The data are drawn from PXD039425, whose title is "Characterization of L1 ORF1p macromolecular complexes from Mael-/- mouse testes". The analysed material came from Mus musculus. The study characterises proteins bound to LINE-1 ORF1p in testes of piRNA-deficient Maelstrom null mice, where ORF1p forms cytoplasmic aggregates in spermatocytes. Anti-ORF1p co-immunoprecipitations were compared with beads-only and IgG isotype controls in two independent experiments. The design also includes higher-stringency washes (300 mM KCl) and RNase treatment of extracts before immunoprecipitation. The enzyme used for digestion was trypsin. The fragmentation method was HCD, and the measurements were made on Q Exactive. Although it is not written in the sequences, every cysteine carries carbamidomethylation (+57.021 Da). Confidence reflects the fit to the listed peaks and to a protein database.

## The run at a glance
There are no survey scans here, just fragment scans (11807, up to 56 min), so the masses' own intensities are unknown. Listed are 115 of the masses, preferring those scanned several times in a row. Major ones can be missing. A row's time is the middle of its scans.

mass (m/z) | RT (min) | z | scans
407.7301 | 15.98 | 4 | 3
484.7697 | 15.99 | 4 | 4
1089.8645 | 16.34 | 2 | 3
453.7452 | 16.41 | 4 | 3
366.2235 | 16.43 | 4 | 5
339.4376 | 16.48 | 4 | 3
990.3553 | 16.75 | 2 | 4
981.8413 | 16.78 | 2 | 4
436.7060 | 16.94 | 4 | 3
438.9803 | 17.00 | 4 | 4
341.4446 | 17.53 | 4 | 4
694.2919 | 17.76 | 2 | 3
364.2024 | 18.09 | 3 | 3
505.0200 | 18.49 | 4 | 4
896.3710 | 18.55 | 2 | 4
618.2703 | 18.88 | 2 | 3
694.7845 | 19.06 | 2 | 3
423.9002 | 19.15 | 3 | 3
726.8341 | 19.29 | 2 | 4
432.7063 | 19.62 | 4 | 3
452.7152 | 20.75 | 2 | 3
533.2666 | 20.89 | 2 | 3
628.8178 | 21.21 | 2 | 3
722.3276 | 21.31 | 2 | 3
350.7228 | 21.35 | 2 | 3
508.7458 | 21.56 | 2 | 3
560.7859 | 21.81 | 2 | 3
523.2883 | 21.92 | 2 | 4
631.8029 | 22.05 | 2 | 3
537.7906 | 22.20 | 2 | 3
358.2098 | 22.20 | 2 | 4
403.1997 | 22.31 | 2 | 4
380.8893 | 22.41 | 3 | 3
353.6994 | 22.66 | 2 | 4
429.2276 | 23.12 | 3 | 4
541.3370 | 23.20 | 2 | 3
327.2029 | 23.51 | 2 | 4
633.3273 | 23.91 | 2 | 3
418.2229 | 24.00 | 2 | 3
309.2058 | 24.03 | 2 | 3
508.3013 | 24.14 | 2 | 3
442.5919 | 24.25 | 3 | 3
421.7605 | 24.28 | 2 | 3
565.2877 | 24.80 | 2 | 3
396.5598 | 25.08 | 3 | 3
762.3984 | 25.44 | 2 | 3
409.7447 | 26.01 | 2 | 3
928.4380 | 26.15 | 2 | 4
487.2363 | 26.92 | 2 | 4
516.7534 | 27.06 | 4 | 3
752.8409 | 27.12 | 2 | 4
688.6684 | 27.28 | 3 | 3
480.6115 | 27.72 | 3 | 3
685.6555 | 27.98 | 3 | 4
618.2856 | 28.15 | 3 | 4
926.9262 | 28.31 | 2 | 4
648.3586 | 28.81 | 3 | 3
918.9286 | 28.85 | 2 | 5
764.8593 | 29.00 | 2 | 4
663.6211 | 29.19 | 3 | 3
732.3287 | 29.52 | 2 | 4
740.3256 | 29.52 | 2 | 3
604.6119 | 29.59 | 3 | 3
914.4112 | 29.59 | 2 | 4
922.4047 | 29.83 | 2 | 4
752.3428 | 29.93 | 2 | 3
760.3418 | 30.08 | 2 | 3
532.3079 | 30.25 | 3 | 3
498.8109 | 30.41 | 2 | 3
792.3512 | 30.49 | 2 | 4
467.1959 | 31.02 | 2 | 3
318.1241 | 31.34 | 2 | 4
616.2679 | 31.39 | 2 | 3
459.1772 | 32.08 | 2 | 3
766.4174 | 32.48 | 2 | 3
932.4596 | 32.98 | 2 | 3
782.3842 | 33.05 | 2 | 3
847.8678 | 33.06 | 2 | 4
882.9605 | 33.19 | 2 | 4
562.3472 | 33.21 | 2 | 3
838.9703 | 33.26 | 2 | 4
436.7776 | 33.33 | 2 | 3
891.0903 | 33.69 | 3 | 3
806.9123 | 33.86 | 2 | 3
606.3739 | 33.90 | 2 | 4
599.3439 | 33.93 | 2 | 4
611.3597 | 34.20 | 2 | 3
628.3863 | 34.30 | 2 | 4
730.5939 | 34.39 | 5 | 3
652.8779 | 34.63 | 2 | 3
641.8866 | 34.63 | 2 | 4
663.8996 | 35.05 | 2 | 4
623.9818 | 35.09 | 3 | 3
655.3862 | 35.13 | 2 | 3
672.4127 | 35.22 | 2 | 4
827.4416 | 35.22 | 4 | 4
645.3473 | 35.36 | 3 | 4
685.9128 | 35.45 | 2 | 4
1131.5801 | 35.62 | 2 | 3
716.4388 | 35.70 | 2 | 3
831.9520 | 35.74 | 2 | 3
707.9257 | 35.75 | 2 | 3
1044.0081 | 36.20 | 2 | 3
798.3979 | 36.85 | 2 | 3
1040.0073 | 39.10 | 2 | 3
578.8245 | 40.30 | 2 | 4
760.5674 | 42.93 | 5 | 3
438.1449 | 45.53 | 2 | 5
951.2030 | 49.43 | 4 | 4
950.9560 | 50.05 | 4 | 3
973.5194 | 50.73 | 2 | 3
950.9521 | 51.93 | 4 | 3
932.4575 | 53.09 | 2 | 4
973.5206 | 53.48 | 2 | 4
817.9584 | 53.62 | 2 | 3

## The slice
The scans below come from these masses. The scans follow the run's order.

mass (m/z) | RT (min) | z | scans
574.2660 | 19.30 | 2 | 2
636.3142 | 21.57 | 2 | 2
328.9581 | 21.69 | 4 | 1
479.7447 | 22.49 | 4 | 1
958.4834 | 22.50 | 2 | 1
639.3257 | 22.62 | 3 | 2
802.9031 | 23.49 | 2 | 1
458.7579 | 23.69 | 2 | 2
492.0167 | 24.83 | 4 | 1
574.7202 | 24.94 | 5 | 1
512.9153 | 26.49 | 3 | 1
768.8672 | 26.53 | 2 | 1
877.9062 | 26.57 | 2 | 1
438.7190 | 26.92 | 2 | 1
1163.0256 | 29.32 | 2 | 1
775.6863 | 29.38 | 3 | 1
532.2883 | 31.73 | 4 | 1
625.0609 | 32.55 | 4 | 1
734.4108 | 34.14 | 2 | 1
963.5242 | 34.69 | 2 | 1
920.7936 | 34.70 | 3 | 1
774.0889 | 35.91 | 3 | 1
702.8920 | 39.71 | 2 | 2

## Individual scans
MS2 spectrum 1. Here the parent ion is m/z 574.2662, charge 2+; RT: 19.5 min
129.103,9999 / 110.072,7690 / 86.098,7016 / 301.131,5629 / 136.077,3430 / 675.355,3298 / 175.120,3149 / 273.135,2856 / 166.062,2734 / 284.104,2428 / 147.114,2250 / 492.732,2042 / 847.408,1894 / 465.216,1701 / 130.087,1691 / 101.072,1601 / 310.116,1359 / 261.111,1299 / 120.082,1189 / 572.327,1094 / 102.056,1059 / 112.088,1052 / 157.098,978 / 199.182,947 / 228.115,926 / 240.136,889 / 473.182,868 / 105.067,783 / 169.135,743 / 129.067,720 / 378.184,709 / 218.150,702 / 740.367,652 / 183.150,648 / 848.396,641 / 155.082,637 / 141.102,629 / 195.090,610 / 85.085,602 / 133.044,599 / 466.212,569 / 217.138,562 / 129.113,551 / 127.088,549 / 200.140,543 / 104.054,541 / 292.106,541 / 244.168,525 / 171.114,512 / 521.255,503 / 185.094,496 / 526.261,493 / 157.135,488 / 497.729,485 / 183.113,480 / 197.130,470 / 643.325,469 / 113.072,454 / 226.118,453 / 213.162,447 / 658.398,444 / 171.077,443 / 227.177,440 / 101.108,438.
Fragment matches: 147.114 is y1 +K | 218.150 is y2 +A | 378.184 is y3 +C | 465.216 is y4 +S | 675.355 is y6 +PI | 847.408 is y8 +GD | 492.732 is y9++ +H | 301.131 is b2 +YH | 473.182 is b4 +GD | 129.103 is y1-H2O | 130.087 is y1-NH3 | 200.140 is y2-H2O | 273.135 is a2 | 195.090 is internal HG | 310.116 is internal HGD | 86.098 is Imm-L/I | 101.108 is Imm-K | 110.072 is Imm-H | 133.044 is Imm-C(cam) | 136.077 is Imm-Y
Candidate: YHGDPISCAK 0.99

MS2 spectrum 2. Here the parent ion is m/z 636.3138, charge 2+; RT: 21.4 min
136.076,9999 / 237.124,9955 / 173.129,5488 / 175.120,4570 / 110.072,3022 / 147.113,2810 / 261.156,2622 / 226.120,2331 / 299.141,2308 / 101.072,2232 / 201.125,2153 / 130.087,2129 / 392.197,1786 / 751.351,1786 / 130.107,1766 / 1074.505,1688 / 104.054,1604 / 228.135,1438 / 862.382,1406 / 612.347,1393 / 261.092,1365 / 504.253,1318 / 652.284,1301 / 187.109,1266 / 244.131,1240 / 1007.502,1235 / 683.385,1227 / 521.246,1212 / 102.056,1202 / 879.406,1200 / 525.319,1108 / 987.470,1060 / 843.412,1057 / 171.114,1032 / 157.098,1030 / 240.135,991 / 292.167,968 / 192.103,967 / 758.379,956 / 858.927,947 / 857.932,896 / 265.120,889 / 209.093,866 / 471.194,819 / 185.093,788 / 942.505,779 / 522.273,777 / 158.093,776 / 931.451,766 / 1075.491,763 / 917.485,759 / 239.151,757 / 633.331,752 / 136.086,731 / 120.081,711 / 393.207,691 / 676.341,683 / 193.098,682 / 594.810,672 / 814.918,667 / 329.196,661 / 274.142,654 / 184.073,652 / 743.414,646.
Fragment matches: 147.113 is y1 +K | 261.156 is y2 +N | 392.197 is y3 +M | 521.246 is y4 +E | 652.284 is y5 +M | 751.351 is y6 +V | 879.406 is y7 +Q | 1007.502 is y8 +K | 504.253 is y8++ | 265.120 is b2 +TY | 393.207 is b3 +K | 130.087 is y1-NH3 | 244.131 is y2-NH3 | 862.382 is y7-NH3 | 237.124 is a2 | 228.135 is internal QV | 261.092 is internal ME | 292.167 is internal YK | 101.072 is Imm-Q | 102.056 is Imm-E | 104.054 is Imm-M | 136.076 is Imm-Y
Candidate: TYKQVMEMNK 0.99

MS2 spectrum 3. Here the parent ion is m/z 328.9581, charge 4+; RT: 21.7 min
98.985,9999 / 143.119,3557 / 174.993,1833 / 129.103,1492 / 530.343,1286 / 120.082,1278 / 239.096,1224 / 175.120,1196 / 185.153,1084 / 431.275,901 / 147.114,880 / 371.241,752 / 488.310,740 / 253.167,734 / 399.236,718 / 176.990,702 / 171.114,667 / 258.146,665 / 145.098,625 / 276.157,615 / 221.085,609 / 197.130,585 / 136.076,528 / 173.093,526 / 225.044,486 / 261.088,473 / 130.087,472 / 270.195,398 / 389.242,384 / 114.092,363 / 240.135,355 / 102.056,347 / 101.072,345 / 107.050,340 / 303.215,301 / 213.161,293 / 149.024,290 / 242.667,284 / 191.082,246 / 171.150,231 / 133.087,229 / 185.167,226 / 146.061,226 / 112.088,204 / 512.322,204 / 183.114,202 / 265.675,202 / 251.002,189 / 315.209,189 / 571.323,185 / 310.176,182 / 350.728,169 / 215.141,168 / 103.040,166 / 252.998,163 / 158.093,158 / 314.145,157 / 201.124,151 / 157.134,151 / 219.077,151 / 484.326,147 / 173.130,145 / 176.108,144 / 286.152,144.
Fragment matches: 175.120 is y1 +R | 303.215 is y2 +K | 431.275 is y3 +Q | 530.343 is y4 +V | 265.675 is y4++ | 315.209 is y5++ +V | 350.728 is y6++ +A | 270.195 is b2 +IR | 399.236 is b3 +E | 512.322 is b4 +L | 158.093 is y1-NH3 | 253.167 is b2-NH3 | 371.241 is a3 | 484.326 is a4 | 101.072 is Imm-Q | 102.056 is Imm-E | 112.088 is Imm-R-NH3
Candidate: IRELTAVVQKR 0.99

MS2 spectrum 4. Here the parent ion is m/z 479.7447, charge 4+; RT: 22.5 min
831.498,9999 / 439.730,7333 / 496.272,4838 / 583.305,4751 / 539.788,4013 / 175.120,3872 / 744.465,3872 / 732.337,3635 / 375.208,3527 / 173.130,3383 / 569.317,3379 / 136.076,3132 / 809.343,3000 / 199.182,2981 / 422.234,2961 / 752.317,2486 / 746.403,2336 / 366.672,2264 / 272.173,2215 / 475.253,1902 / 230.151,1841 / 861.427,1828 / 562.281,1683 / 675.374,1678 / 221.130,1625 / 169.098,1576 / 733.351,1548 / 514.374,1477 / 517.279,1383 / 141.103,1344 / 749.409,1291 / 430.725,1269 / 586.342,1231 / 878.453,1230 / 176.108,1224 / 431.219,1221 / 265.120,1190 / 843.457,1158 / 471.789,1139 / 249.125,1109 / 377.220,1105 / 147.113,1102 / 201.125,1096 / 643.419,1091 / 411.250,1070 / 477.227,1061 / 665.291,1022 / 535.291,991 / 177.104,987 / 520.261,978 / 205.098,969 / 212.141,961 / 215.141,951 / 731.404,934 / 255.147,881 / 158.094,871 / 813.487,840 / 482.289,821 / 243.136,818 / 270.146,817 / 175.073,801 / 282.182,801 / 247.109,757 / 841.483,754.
Fragment matches: 175.120 is y1 +R | 272.173 is y2 +P | 586.342 is y5 +SAR | 749.409 is y6 +Y | 375.208 is y6++ | 878.453 is y7 +E | 439.730 is y7++ | 496.272 is y8++ +I | 539.788 is y9++ +S | 583.305 is y10++ +S | 230.151 is b2 +TK | 377.220 is b3 +F | 535.291 is b5 +TG | 158.094 is y1-NH3 | 255.147 is y2-NH3 | 411.250 is y3-NH3 | 482.289 is y4-NH3 | 569.317 is y5-NH3 | 731.404 is y6-H2O | 861.427 is y7-NH3 | 430.725 is y7-H2O++ | 431.219 is y7-NH3++ | 212.141 is b2-H2O | 517.279 is b5-H2O | 733.351 is b7-H2O | 173.130 is internal SI-CO | 175.073 is internal SS | 201.125 is internal SI | 215.141 is internal IE-CO | 221.130 is internal FT-CO | 243.136 is internal IE | 249.125 is internal FT | 136.076 is Imm-Y
Candidate: TKFTGTDSSIEYSARPR 0.99

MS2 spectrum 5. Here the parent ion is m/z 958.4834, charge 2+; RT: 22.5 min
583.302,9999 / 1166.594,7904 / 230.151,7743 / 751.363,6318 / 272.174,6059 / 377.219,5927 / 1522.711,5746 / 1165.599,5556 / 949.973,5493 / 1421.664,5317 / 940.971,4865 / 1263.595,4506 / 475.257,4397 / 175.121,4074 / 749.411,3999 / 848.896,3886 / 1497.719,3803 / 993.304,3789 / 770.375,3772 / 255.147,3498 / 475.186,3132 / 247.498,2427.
Same neutral mass as scan 4, at another charge and at about the same time. Shared peaks include scan 4's b2, b3, y1, y2, y6 and y10++.
Fragment matches: 175.121 is y1 +R | 272.174 is y2 +P | 749.411 is y6 | 1165.599 is y10 | 583.302 is y10++ | 770.375 is y14++ | 230.151 is b2 +TK | 377.219 is b3 +F | 751.363 is b7 | 255.147 is y2-NH3 | 1263.595 is y11-NH3 | 1421.664 is y13-NH3 | 1522.711 is y14-NH3 | 949.973 is precursor-NH3++ | 1166.594 is y10 13C
Candidate: TKFTGTDSSIEYSARPR 0.90

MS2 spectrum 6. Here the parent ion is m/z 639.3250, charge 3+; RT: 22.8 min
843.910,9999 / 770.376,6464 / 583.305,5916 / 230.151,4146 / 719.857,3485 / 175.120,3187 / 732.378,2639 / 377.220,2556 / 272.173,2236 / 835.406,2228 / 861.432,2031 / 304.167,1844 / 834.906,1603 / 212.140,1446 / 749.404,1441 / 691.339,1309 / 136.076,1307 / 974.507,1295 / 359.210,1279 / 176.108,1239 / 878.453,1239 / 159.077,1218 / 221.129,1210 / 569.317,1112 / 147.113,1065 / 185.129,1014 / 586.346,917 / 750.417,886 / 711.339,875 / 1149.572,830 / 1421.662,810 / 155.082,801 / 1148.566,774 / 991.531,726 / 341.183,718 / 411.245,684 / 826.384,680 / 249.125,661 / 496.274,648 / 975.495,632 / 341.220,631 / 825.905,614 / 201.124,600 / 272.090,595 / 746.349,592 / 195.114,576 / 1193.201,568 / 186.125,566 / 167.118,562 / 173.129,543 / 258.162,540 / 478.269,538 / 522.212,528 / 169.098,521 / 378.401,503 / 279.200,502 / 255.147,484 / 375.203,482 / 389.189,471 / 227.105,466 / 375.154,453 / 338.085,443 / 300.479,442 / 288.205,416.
The same neutral mass as scan 5, at another charge and at about the same time. The peaks in common include that scan's b2, b3, y1, y2, y6, y10++ and y14++.
Fragment matches: 175.120 is y1 +R | 272.173 is y2 +P | 586.346 is y5 +SAR | 749.404 is y6 +Y | 375.203 is y6++ | 878.453 is y7 +E | 991.531 is y8 +I | 496.274 is y8++ | 583.305 is y10++ +SS | 691.339 is y12++ +TD | 719.857 is y13++ +G | 770.376 is y14++ +T | 843.910 is y15++ +F | 230.151 is b2 +TK | 377.220 is b3 +F | 478.269 is b4 +T | 255.147 is y2-NH3 | 411.245 is y3-NH3 | 569.317 is y5-NH3 | 732.378 is y6-NH3 | 861.432 is y7-NH3 | 974.507 is y8-NH3 | 1148.566 is y10-NH3 | 1421.662 is y13-NH3 | 711.339 is y13-NH3++ | 834.906 is y15-H2O++ | 835.406 is y15-NH3++ | 212.140 is b2-H2O | 359.210 is b3-H2O | 159.077 is internal TG | 173.129 is internal SI-CO | 201.124 is internal SI | 221.129 is internal FT-CO | 249.125 is internal FT | 375.154 is internal TGTD | 136.076 is Imm-Y | 1149.572 is y10-NH3 13C
Candidate: TKFTGTDSSIEYSARPR 0.99

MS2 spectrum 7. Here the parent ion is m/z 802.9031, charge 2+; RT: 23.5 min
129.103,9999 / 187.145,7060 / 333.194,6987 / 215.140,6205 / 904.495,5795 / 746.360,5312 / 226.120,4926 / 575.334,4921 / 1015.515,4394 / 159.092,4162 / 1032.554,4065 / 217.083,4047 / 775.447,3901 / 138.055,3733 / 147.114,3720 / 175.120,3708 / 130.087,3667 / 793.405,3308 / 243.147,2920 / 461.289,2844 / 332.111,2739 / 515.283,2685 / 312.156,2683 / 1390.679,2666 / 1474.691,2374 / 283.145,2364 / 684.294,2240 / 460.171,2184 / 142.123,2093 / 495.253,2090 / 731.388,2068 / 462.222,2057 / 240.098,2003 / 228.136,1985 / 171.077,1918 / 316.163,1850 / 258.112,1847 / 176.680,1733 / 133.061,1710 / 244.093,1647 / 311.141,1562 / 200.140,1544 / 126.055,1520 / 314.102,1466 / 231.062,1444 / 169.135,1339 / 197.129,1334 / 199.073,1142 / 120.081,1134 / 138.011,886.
Fragment matches: 147.114 is y1 +K | 333.194 is y2 +W | 461.289 is y3 +K | 575.334 is y4 +N | 775.447 is y6 +SL | 904.495 is y7 +E | 1032.554 is y8 +Q | 1390.679 is y11 +DDQ | 746.360 is y12++ +T | 215.140 is b2 +IT | 129.103 is y1-H2O | 130.087 is y1-NH3 | 1474.691 is y12-NH3 | 197.129 is b2-H2O | 312.156 is b3-H2O | 684.294 is b6-NH3 | 187.145 is a2 | 199.073 is internal TD-H2O | 200.140 is internal LN-CO | 217.083 is internal TD | 228.136 is internal LN | 231.062 is internal DD | 240.098 is internal QE-H2O | 243.147 is internal NK | 244.093 is internal DQ | 258.112 is internal QE | 314.102 is internal TDD-H2O | 332.111 is internal TDD | 460.171 is internal TDDQ | 159.092 is Imm-W
Candidate: ITDDQQESLNKWK 0.99

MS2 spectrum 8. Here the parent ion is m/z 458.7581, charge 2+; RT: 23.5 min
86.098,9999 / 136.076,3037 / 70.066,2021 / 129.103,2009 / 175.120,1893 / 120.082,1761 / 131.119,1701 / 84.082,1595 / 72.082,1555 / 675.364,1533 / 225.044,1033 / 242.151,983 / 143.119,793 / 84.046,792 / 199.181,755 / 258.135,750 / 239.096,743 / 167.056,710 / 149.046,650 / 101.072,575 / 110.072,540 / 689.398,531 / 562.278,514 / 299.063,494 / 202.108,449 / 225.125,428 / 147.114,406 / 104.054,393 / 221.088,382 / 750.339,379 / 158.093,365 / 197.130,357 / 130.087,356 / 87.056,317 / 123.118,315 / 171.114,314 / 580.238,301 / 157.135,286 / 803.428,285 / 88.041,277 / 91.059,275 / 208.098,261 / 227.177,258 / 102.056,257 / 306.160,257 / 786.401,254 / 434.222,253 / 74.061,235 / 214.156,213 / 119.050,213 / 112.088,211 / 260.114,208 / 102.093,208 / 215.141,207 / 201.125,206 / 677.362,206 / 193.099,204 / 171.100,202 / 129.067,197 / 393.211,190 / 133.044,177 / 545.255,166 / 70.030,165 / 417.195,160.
Fragment matches: 175.120 is y1 +R | 306.160 is y2 +M | 434.222 is y3 +Q | 562.278 is y4 +Q | 675.364 is y5 +L | 803.428 is y6 +Q | 242.151 is b2 +LQ | 158.093 is y1-NH3 | 417.195 is y3-NH3 | 545.255 is y4-NH3 | 786.401 is y6-NH3 | 225.125 is b2-NH3 | 214.156 is a2 | 84.046 is Imm-Q-NH3 | 86.098 is Imm-L/I | 101.072 is Imm-Q | 104.054 is Imm-M | 112.088 is Imm-R-NH3
Candidate: LQLQQMR 0.99

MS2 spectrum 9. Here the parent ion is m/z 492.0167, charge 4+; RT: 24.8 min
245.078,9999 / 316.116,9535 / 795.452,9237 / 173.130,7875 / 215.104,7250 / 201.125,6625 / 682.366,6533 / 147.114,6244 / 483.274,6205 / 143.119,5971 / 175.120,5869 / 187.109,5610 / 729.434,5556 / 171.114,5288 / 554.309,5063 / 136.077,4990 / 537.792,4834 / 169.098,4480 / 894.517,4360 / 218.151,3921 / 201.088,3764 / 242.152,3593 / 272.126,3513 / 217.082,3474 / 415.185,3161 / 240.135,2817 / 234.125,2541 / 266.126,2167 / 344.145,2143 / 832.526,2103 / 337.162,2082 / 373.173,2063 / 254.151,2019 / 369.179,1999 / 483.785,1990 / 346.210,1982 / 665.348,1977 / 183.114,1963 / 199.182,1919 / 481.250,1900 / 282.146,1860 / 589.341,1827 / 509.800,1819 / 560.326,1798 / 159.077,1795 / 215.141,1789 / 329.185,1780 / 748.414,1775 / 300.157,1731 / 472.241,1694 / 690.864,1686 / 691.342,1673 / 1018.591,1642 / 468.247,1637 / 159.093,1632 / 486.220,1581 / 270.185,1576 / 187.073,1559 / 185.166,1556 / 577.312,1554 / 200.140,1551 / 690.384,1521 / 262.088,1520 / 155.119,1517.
Fragment matches: 147.114 is y1 +K | 218.151 is y2 +A | 832.526 is y8 | 1018.591 is y10 +GE | 509.800 is y10++ | 560.326 is y11++ +T | 690.864 is y13++ +TC | 201.125 is b2 +VT | 472.241 is b5 +VGD | 200.140 is y2-H2O | 183.114 is b2-H2O | 173.130 is a2
Candidate: VTVGDITCTGEGTSKKLAK 0.90

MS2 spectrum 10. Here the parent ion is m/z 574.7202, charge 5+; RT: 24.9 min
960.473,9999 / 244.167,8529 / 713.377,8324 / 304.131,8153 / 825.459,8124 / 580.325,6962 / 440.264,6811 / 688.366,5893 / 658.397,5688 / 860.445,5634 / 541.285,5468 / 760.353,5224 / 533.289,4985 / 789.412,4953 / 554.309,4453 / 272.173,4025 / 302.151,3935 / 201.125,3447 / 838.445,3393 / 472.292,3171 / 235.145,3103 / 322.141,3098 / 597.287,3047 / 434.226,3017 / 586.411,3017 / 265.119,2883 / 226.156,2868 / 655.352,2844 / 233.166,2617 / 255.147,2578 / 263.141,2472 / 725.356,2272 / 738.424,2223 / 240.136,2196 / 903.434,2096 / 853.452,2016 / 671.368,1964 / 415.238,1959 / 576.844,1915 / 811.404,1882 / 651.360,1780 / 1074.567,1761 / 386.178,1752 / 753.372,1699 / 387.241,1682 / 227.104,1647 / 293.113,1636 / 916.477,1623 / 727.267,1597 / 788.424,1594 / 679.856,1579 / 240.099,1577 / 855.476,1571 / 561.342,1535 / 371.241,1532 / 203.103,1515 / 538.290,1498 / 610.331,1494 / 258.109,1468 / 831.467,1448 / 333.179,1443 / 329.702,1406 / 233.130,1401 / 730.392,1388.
Fragment matches: 244.167 is y2 +PK | 561.342 is y5 +GFL | 658.397 is y6 +P | 329.702 is y6++ | 838.445 is b7 | 226.156 is y2-H2O | 201.125 is a2
Candidate: IDNRPLEKPYIREEDKSKPGFLPK 0.60
Probable co-eluting peptide: SSFLGTNPAPR, 2+, precursor 573.80. Ions: 272.173 is y2 | 322.141 is b3 | 440.264 is y4 | 554.309 is y5 | 655.352 is y6 | 825.459 is y8

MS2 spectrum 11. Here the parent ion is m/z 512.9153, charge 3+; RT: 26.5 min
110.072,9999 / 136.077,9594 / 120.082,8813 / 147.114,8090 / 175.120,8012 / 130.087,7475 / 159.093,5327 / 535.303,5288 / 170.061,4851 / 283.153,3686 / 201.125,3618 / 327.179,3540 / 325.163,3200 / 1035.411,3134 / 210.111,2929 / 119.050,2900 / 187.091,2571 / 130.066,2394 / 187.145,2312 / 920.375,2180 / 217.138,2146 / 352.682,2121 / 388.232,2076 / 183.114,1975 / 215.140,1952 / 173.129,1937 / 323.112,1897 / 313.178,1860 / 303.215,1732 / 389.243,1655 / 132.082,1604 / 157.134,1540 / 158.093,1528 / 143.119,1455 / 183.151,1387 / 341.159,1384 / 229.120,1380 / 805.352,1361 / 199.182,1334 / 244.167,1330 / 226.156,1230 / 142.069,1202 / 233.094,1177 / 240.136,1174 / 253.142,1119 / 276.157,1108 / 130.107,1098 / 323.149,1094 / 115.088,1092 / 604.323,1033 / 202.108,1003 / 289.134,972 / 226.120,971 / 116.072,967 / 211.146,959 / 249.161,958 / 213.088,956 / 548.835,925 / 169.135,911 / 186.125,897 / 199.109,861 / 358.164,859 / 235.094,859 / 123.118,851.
Fragment matches: 147.114 is y1 +K | 276.157 is y2 +E | 389.243 is y3 +L | 229.120 is b2 +ID | 805.352 is b7 | 130.087 is y1-NH3 | 201.125 is a2
Candidate: IDDMSSRIDDLEK 0.90

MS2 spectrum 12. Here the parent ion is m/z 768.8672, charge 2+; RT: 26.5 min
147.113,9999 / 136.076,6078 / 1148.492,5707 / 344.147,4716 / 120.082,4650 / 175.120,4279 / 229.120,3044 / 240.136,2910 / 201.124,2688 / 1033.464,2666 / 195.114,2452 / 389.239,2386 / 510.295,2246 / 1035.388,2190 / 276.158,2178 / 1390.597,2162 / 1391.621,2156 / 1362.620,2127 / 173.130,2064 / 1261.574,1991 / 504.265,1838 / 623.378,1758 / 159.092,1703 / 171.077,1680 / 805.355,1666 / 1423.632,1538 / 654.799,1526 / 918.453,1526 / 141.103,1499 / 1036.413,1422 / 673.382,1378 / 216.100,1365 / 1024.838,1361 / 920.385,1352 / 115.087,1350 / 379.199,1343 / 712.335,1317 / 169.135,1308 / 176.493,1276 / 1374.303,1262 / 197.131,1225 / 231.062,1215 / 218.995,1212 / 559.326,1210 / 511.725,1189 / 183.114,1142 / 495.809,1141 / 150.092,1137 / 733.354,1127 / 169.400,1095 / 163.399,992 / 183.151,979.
The same neutral mass as scan 11, in a different charge state and at about the same time. The peaks in common include scan 11's b2, b7, y1, y2 and y3.
Fragment matches: 147.113 is y1 +K | 276.158 is y2 +E | 389.239 is y3 +L | 504.265 is y4 +D | 654.799 is y11++ | 1423.632 is y12 +D | 712.335 is y12++ | 229.120 is b2 +ID | 344.147 is b3 +D | 805.355 is b7 | 918.453 is b8 +I | 1033.464 is b9 +D | 1148.492 is b10 +D | 1261.574 is b11 +L | 1390.597 is b12 +E | 201.124 is a2 | 1362.620 is a12 | 231.062 is internal DD
Candidate: IDDMSSRIDDLEK 0.99

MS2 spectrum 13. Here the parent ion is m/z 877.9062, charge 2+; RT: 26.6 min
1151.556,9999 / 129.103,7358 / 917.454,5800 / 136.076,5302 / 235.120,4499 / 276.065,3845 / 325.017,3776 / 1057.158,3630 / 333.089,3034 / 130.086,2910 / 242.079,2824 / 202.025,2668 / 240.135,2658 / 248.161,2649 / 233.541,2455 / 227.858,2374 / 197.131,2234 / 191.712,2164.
Fragment matches: 917.454 is y8 | 1151.556 is y10 +PH | 276.065 is b2 +DC | 333.089 is b3 +G
Candidate: DCGASLPHMAQEVSPR 0.90

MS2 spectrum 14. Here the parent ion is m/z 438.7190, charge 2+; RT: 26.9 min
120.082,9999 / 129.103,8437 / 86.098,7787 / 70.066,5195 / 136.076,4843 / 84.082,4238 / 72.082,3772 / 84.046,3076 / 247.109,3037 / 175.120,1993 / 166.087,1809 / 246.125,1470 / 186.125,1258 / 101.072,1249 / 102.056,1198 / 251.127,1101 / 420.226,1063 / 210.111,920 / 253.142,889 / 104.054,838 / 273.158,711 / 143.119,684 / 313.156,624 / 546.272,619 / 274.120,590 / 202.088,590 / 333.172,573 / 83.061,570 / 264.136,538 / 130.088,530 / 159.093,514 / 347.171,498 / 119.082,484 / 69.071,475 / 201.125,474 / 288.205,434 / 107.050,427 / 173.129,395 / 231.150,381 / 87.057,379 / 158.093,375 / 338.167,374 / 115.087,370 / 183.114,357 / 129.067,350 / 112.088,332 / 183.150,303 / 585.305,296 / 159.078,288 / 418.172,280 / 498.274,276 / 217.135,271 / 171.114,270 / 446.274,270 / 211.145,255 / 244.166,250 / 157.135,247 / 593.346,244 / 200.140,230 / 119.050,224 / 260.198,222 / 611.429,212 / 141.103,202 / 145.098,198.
Fragment matches: 166.087 is y1 +F | 313.156 is y2 +F | 498.274 is y4 +GK | 585.305 is y5 +S | 274.120 is b2-H2O | 418.172 is b4-H2O | 546.272 is b5-H2O | 347.171 is b6-H2O++ | 101.072 is a1 | 264.136 is a2 | 273.158 is internal SGK | 420.226 is internal SGKF | 84.046 is Imm-Q-NH3 | 84.082 is Imm-K-NH3 | 120.082 is Imm-F | 136.076 is Imm-Y
Candidate: QYSGKFF 0.55

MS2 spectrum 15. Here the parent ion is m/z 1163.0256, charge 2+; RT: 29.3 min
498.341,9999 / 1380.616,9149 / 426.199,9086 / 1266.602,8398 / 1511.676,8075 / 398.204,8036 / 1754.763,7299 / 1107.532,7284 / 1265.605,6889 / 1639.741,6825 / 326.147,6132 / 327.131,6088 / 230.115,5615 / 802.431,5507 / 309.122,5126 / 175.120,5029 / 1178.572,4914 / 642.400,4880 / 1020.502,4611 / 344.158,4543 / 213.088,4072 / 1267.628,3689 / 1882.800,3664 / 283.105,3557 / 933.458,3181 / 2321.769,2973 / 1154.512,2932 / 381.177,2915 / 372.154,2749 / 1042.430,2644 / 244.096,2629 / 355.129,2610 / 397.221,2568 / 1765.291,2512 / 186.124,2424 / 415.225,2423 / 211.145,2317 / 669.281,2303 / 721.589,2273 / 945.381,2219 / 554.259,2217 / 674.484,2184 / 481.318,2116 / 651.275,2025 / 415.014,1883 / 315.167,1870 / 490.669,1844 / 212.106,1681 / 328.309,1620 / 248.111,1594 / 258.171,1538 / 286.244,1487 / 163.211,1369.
Fragment matches: 175.120 is y1 +R | 498.341 is y4 +PLI | 642.400 is y6 +GS | 802.431 is y7 +C | 933.458 is y8 +M | 1020.502 is y9 +S | 1107.532 is y10 +S | 1178.572 is y11 +A | 1265.605 is y12 +S | 1380.616 is y13 +D | 1511.676 is y14 +M | 1639.741 is y15 +Q | 1754.763 is y16 +D | 1882.800 is y17 +Q | 230.115 is b2 +QT | 344.158 is b3 +N | 481.318 is y4-NH3 | 212.106 is b2-H2O | 213.088 is b2-NH3 | 326.147 is b3-H2O | 327.131 is b3-NH3 | 426.199 is b4-NH3 | 554.259 is b5-NH3 | 669.281 is b6-NH3 | 1042.430 is b9-H2O | 1154.512 is precursor-NH3++ | 211.145 is internal PL | 244.096 is internal QD | 315.167 is internal TNV | 372.154 is internal QDQ | 1266.602 is y12 13C
Candidate: QTNVQDQMDSASSMCGSPLIR 0.99

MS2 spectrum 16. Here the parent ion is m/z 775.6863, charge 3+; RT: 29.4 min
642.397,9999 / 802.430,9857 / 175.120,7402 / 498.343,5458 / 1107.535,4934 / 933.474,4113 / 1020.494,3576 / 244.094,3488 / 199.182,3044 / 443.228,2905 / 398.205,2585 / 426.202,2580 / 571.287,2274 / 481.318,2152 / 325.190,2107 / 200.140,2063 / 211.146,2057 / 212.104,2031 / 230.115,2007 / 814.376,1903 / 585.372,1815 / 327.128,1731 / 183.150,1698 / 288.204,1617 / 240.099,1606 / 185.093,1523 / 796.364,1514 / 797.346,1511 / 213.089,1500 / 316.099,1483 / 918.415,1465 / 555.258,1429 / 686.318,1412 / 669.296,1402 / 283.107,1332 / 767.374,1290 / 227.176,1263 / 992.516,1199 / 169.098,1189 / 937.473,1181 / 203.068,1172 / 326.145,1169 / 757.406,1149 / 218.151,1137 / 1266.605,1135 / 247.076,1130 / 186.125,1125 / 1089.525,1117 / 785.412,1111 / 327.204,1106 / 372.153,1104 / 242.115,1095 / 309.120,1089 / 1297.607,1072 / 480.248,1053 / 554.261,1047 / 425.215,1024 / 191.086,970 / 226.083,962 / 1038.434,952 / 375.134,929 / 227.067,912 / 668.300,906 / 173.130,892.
Same neutral mass as scan 15, in a different charge state and at about the same time. Recurring here: that scan's b2, y1, y4, y6, y7, y8, y9 and y10.
Fragment matches: 175.120 is y1 +R | 288.204 is y2 +I | 498.343 is y4 +PL | 585.372 is y5 +S | 642.397 is y6 +G | 802.430 is y7 +C | 933.474 is y8 +M | 1020.494 is y9 +S | 1107.535 is y10 +S | 230.115 is b2 +QT | 443.228 is b4 +NV | 571.287 is b5 +Q | 686.318 is b6 +D | 814.376 is b7 +Q | 481.318 is y4-NH3 | 1089.525 is y10-H2O | 212.104 is b2-H2O | 213.089 is b2-NH3 | 326.145 is b3-H2O | 327.128 is b3-NH3 | 425.215 is b4-H2O | 426.202 is b4-NH3 | 668.300 is b6-H2O | 669.296 is b6-NH3 | 796.364 is b7-H2O | 797.346 is b7-NH3 | 183.150 is internal PL-CO | 185.093 is internal SP | 199.182 is internal LI-CO | 203.068 is internal DS | 211.146 is internal PL | 227.176 is internal LI | 242.115 is internal GSP | 244.094 is internal QD | 247.076 is internal MD | 372.153 is internal QDQ | 375.134 is internal DQM
Candidate: QTNVQDQMDSASSMCGSPLIR 0.99

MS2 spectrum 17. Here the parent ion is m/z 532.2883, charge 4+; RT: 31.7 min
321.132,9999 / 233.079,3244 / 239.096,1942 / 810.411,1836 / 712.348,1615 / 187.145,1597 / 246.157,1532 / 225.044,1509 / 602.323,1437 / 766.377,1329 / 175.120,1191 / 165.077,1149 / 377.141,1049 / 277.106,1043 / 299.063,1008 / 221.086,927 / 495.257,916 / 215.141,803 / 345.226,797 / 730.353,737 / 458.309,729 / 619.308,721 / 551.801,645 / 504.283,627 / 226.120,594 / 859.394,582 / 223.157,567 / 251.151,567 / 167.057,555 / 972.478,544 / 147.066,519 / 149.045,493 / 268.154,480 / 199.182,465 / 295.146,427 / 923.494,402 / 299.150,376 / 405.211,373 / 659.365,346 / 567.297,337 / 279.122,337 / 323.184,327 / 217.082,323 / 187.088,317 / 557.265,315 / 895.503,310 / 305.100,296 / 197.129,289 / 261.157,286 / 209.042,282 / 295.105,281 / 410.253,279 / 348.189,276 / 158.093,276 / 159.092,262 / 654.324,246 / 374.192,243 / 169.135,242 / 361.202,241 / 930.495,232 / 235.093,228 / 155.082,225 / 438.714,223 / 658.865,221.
Fragment matches: 175.120 is y1 +R | 246.157 is y2 +A | 374.192 is y6++ | 438.714 is y7++ +E | 495.257 is y8++ +L | 551.801 is y9++ +L | 602.323 is y10++ +T | 658.865 is y11++ +L | 155.082 is b2 +GP | 410.253 is b4 +VR | 810.411 is b8 | 923.494 is b9 +L | 158.093 is y1-NH3 | 730.353 is y6-NH3 | 859.394 is y7-NH3 | 972.478 is y8-NH3 | 895.503 is a9 | 654.324 is internal PVREGD | 659.365 is y11++ 13C
Candidate: GPVREGDVLTLLESEREAR 0.99
Probable co-eluting peptide: FFFDVGSNK, 2+, precursor 530.76. Ions: 261.157 is y2 | 295.146 is b2 | 348.189 is y3 | 405.211 is y4 | 504.283 is y5 | 619.308 is y6 | 766.377 is y7

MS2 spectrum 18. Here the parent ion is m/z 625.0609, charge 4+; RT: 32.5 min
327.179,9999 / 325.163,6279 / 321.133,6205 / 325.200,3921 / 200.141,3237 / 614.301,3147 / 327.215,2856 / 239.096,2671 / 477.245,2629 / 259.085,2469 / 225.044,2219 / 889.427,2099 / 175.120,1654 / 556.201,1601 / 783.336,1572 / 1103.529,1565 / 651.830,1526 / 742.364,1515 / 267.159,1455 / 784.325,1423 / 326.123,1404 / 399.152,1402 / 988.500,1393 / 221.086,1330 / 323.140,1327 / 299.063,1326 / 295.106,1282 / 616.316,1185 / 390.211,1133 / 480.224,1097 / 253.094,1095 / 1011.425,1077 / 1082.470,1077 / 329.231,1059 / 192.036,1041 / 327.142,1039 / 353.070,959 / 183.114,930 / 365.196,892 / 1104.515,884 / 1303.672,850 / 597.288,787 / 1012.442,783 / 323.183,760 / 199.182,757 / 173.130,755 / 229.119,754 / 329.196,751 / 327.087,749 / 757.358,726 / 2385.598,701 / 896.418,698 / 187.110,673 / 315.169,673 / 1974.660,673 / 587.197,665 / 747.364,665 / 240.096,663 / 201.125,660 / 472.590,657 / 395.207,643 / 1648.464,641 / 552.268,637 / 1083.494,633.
Fragment matches: 175.120 is y1 +R | 390.211 is y3 +QS | 477.245 is y4 +S | 614.301 is y5 +H | 742.364 is y6 +Q | 889.427 is y7 +F | 988.500 is y8 +V | 1103.529 is y9 +D | 552.268 is y9++ | 616.316 is y10++ +K | 651.830 is y11++ +A | 472.590 is y12+++ +I | 757.358 is y20+++ | 365.196 is b3 +NIH | 480.224 is b4 +D | 783.336 is b7 +TSD | 896.418 is b8 +L | 1011.425 is b9 +D | 1082.470 is b10 +A | 200.141 is a2 | 315.169 is internal AKD
Candidate: NIHDTSDLDAIAKDVFQHSQSR 0.99

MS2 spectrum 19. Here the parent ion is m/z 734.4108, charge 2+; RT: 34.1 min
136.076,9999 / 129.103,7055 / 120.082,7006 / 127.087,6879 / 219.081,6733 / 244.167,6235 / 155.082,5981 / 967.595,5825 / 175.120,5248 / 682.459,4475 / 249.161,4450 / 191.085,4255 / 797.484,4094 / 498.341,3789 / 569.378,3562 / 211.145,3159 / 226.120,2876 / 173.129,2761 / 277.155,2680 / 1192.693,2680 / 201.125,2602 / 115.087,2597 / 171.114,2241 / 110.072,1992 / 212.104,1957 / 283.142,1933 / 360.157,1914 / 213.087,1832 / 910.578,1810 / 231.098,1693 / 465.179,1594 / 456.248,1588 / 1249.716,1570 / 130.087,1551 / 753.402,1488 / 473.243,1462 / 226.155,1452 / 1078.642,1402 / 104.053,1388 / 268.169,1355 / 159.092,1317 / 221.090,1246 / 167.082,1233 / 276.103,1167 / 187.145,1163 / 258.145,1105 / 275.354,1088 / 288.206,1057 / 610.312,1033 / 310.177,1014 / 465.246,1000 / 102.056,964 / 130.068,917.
Fragment matches: 175.120 is y1 +R | 288.206 is y2 +L | 498.341 is y4 +PI | 569.378 is y5 +A | 682.459 is y6 +L | 797.484 is y7 +D | 910.578 is y8 +L | 967.595 is y9 +G | 1192.693 is y11 +PQ | 1249.716 is y12 +G | 219.081 is b2 +M(ox)A | 276.103 is b3 +G | 1078.642 is y10-NH3 | 155.082 is b2-CH4SO | 212.104 is b3-CH4SO | 191.085 is a2 | 226.120 is internal AGP | 283.142 is internal GPQ | 104.053 is Imm-M
Candidate: M(ox)AGPQGLDLAPILR 0.90

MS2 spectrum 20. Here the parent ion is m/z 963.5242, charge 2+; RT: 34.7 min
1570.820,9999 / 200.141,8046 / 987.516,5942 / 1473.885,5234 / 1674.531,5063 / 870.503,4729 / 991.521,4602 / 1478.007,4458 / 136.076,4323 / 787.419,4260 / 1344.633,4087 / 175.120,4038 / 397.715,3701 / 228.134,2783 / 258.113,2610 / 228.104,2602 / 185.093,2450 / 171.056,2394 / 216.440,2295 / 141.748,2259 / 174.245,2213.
Fragment matches: 175.120 is y1 +R | 987.516 is y8 | 1570.820 is y14 | 228.134 is b2 +NL | 200.141 is a2
Candidate: NLKGGLQEVAEQLELER 0.90

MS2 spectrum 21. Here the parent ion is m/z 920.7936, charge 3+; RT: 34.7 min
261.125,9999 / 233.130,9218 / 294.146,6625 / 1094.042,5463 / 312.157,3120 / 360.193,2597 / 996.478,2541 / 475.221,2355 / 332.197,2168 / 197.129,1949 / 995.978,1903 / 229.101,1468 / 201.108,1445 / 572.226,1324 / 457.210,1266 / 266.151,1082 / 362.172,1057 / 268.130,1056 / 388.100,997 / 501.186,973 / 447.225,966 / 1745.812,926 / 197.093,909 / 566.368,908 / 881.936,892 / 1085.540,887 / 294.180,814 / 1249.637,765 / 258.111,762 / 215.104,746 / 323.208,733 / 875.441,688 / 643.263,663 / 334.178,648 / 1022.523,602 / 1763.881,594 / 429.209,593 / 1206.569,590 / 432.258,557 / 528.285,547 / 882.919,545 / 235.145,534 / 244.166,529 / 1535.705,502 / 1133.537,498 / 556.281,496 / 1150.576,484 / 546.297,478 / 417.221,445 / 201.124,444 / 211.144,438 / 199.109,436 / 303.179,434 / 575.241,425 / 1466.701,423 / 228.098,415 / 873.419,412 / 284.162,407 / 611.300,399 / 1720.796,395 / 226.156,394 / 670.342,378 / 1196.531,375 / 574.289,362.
Fragment matches: 303.179 is y2 +QR | 417.221 is y3 +N | 881.936 is y16++ | 995.978 is y18++ +PM | 1094.042 is y20++ +PV | 215.104 is b2 +(ac)-AT | 312.157 is b3 +P | 475.221 is b4 +Y | 574.289 is b5 +V | 670.342 is y5-NH3 | 1206.569 is y10-NH3 | 1535.705 is y14-NH3 | 873.419 is y16-NH3++ | 1085.540 is y20-NH3++ | 197.093 is b2-H2O | 294.146 is b3-H2O | 457.210 is b4-H2O | 556.281 is b5-H2O | 284.162 is a3 | 447.225 is a4 | 546.297 is a5 | 294.180 is internal PVP | 360.193 is internal PYV | 362.172 is internal TPY | 996.478 is y18++ 13C
Candidate: (ac)-ATPYVPVPMPIGNSASSFTNNRNQR 0.90

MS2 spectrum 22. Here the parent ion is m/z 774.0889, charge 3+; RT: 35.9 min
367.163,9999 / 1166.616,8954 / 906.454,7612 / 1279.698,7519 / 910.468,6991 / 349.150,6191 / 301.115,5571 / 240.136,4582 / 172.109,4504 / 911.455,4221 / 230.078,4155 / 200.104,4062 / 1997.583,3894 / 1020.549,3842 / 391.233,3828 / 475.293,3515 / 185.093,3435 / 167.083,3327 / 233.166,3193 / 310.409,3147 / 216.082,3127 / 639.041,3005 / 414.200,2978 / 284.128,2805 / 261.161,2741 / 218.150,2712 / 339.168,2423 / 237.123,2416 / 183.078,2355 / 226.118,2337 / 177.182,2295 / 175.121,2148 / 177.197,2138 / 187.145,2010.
Fragment matches: 218.150 is y2 +KA | 475.293 is y4 +KE | 906.454 is y8 | 1166.616 is y10 +FL | 1279.698 is y11 +I | 200.104 is b2 +QA | 183.078 is b2-NH3 | 284.128 is b3-NH3 | 910.468 is b9-H2O | 911.455 is b9-NH3 | 172.109 is a2 | 230.078 is internal DN | 233.166 is internal IF-CO | 261.161 is internal IF | 301.115 is internal ADN | 414.200 is internal IADN
Candidate: QATTIIADNIIFLSDQTKEKA 0.90

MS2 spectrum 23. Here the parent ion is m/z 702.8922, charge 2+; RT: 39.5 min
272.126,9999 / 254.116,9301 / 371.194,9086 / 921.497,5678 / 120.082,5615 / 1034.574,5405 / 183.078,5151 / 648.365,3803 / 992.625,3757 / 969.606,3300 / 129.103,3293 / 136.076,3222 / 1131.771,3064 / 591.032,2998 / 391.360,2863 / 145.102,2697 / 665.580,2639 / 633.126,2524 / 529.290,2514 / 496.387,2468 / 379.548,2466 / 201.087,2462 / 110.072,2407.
Fragment matches: 648.365 is y6 | 921.497 is y9 +SSV | 1034.574 is y10 +L | 201.087 is b2 +(ac)-AS | 272.126 is b3 +A | 371.194 is b4 +V | 183.078 is b2-H2O | 254.116 is b3-H2O
Candidate: (ac)-ASAVLSSVLTTASR 0.90

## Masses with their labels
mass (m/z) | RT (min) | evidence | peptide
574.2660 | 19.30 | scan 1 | YHGDPISCAK
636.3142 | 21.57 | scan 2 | TYKQVMEMNK
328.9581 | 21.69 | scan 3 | IRELTAVVQKR
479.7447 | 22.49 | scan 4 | TKFTGTDSSIEYSARPR
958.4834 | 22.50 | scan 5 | TKFTGTDSSIEYSARPR
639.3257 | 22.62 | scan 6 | TKFTGTDSSIEYSARPR
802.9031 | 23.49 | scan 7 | ITDDQQESLNKWK
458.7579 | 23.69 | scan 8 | LQLQQMR
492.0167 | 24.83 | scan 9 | VTVGDITCTGEGTSKKLAK
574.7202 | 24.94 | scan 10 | IDNRPLEKPYIREEDKSKPGFLPK (uncertain)
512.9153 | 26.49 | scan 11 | IDDMSSRIDDLEK
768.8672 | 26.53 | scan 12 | IDDMSSRIDDLEK
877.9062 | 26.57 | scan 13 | DCGASLPHMAQEVSPR
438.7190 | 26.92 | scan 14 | QYSGKFF (uncertain)
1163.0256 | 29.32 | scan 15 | QTNVQDQMDSASSMCGSPLIR
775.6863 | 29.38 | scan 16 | QTNVQDQMDSASSMCGSPLIR
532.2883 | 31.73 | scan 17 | GPVREGDVLTLLESEREAR
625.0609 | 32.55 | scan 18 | NIHDTSDLDAIAKDVFQHSQSR
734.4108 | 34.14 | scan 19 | M(ox)AGPQGLDLAPILR
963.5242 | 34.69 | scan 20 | NLKGGLQEVAEQLELER
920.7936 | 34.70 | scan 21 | (ac)-ATPYVPVPMPIGNSASSFTNNRNQR
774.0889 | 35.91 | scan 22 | QATTIIADNIIFLSDQTKEKA
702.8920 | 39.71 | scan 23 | (ac)-ASAVLSSVLTTASR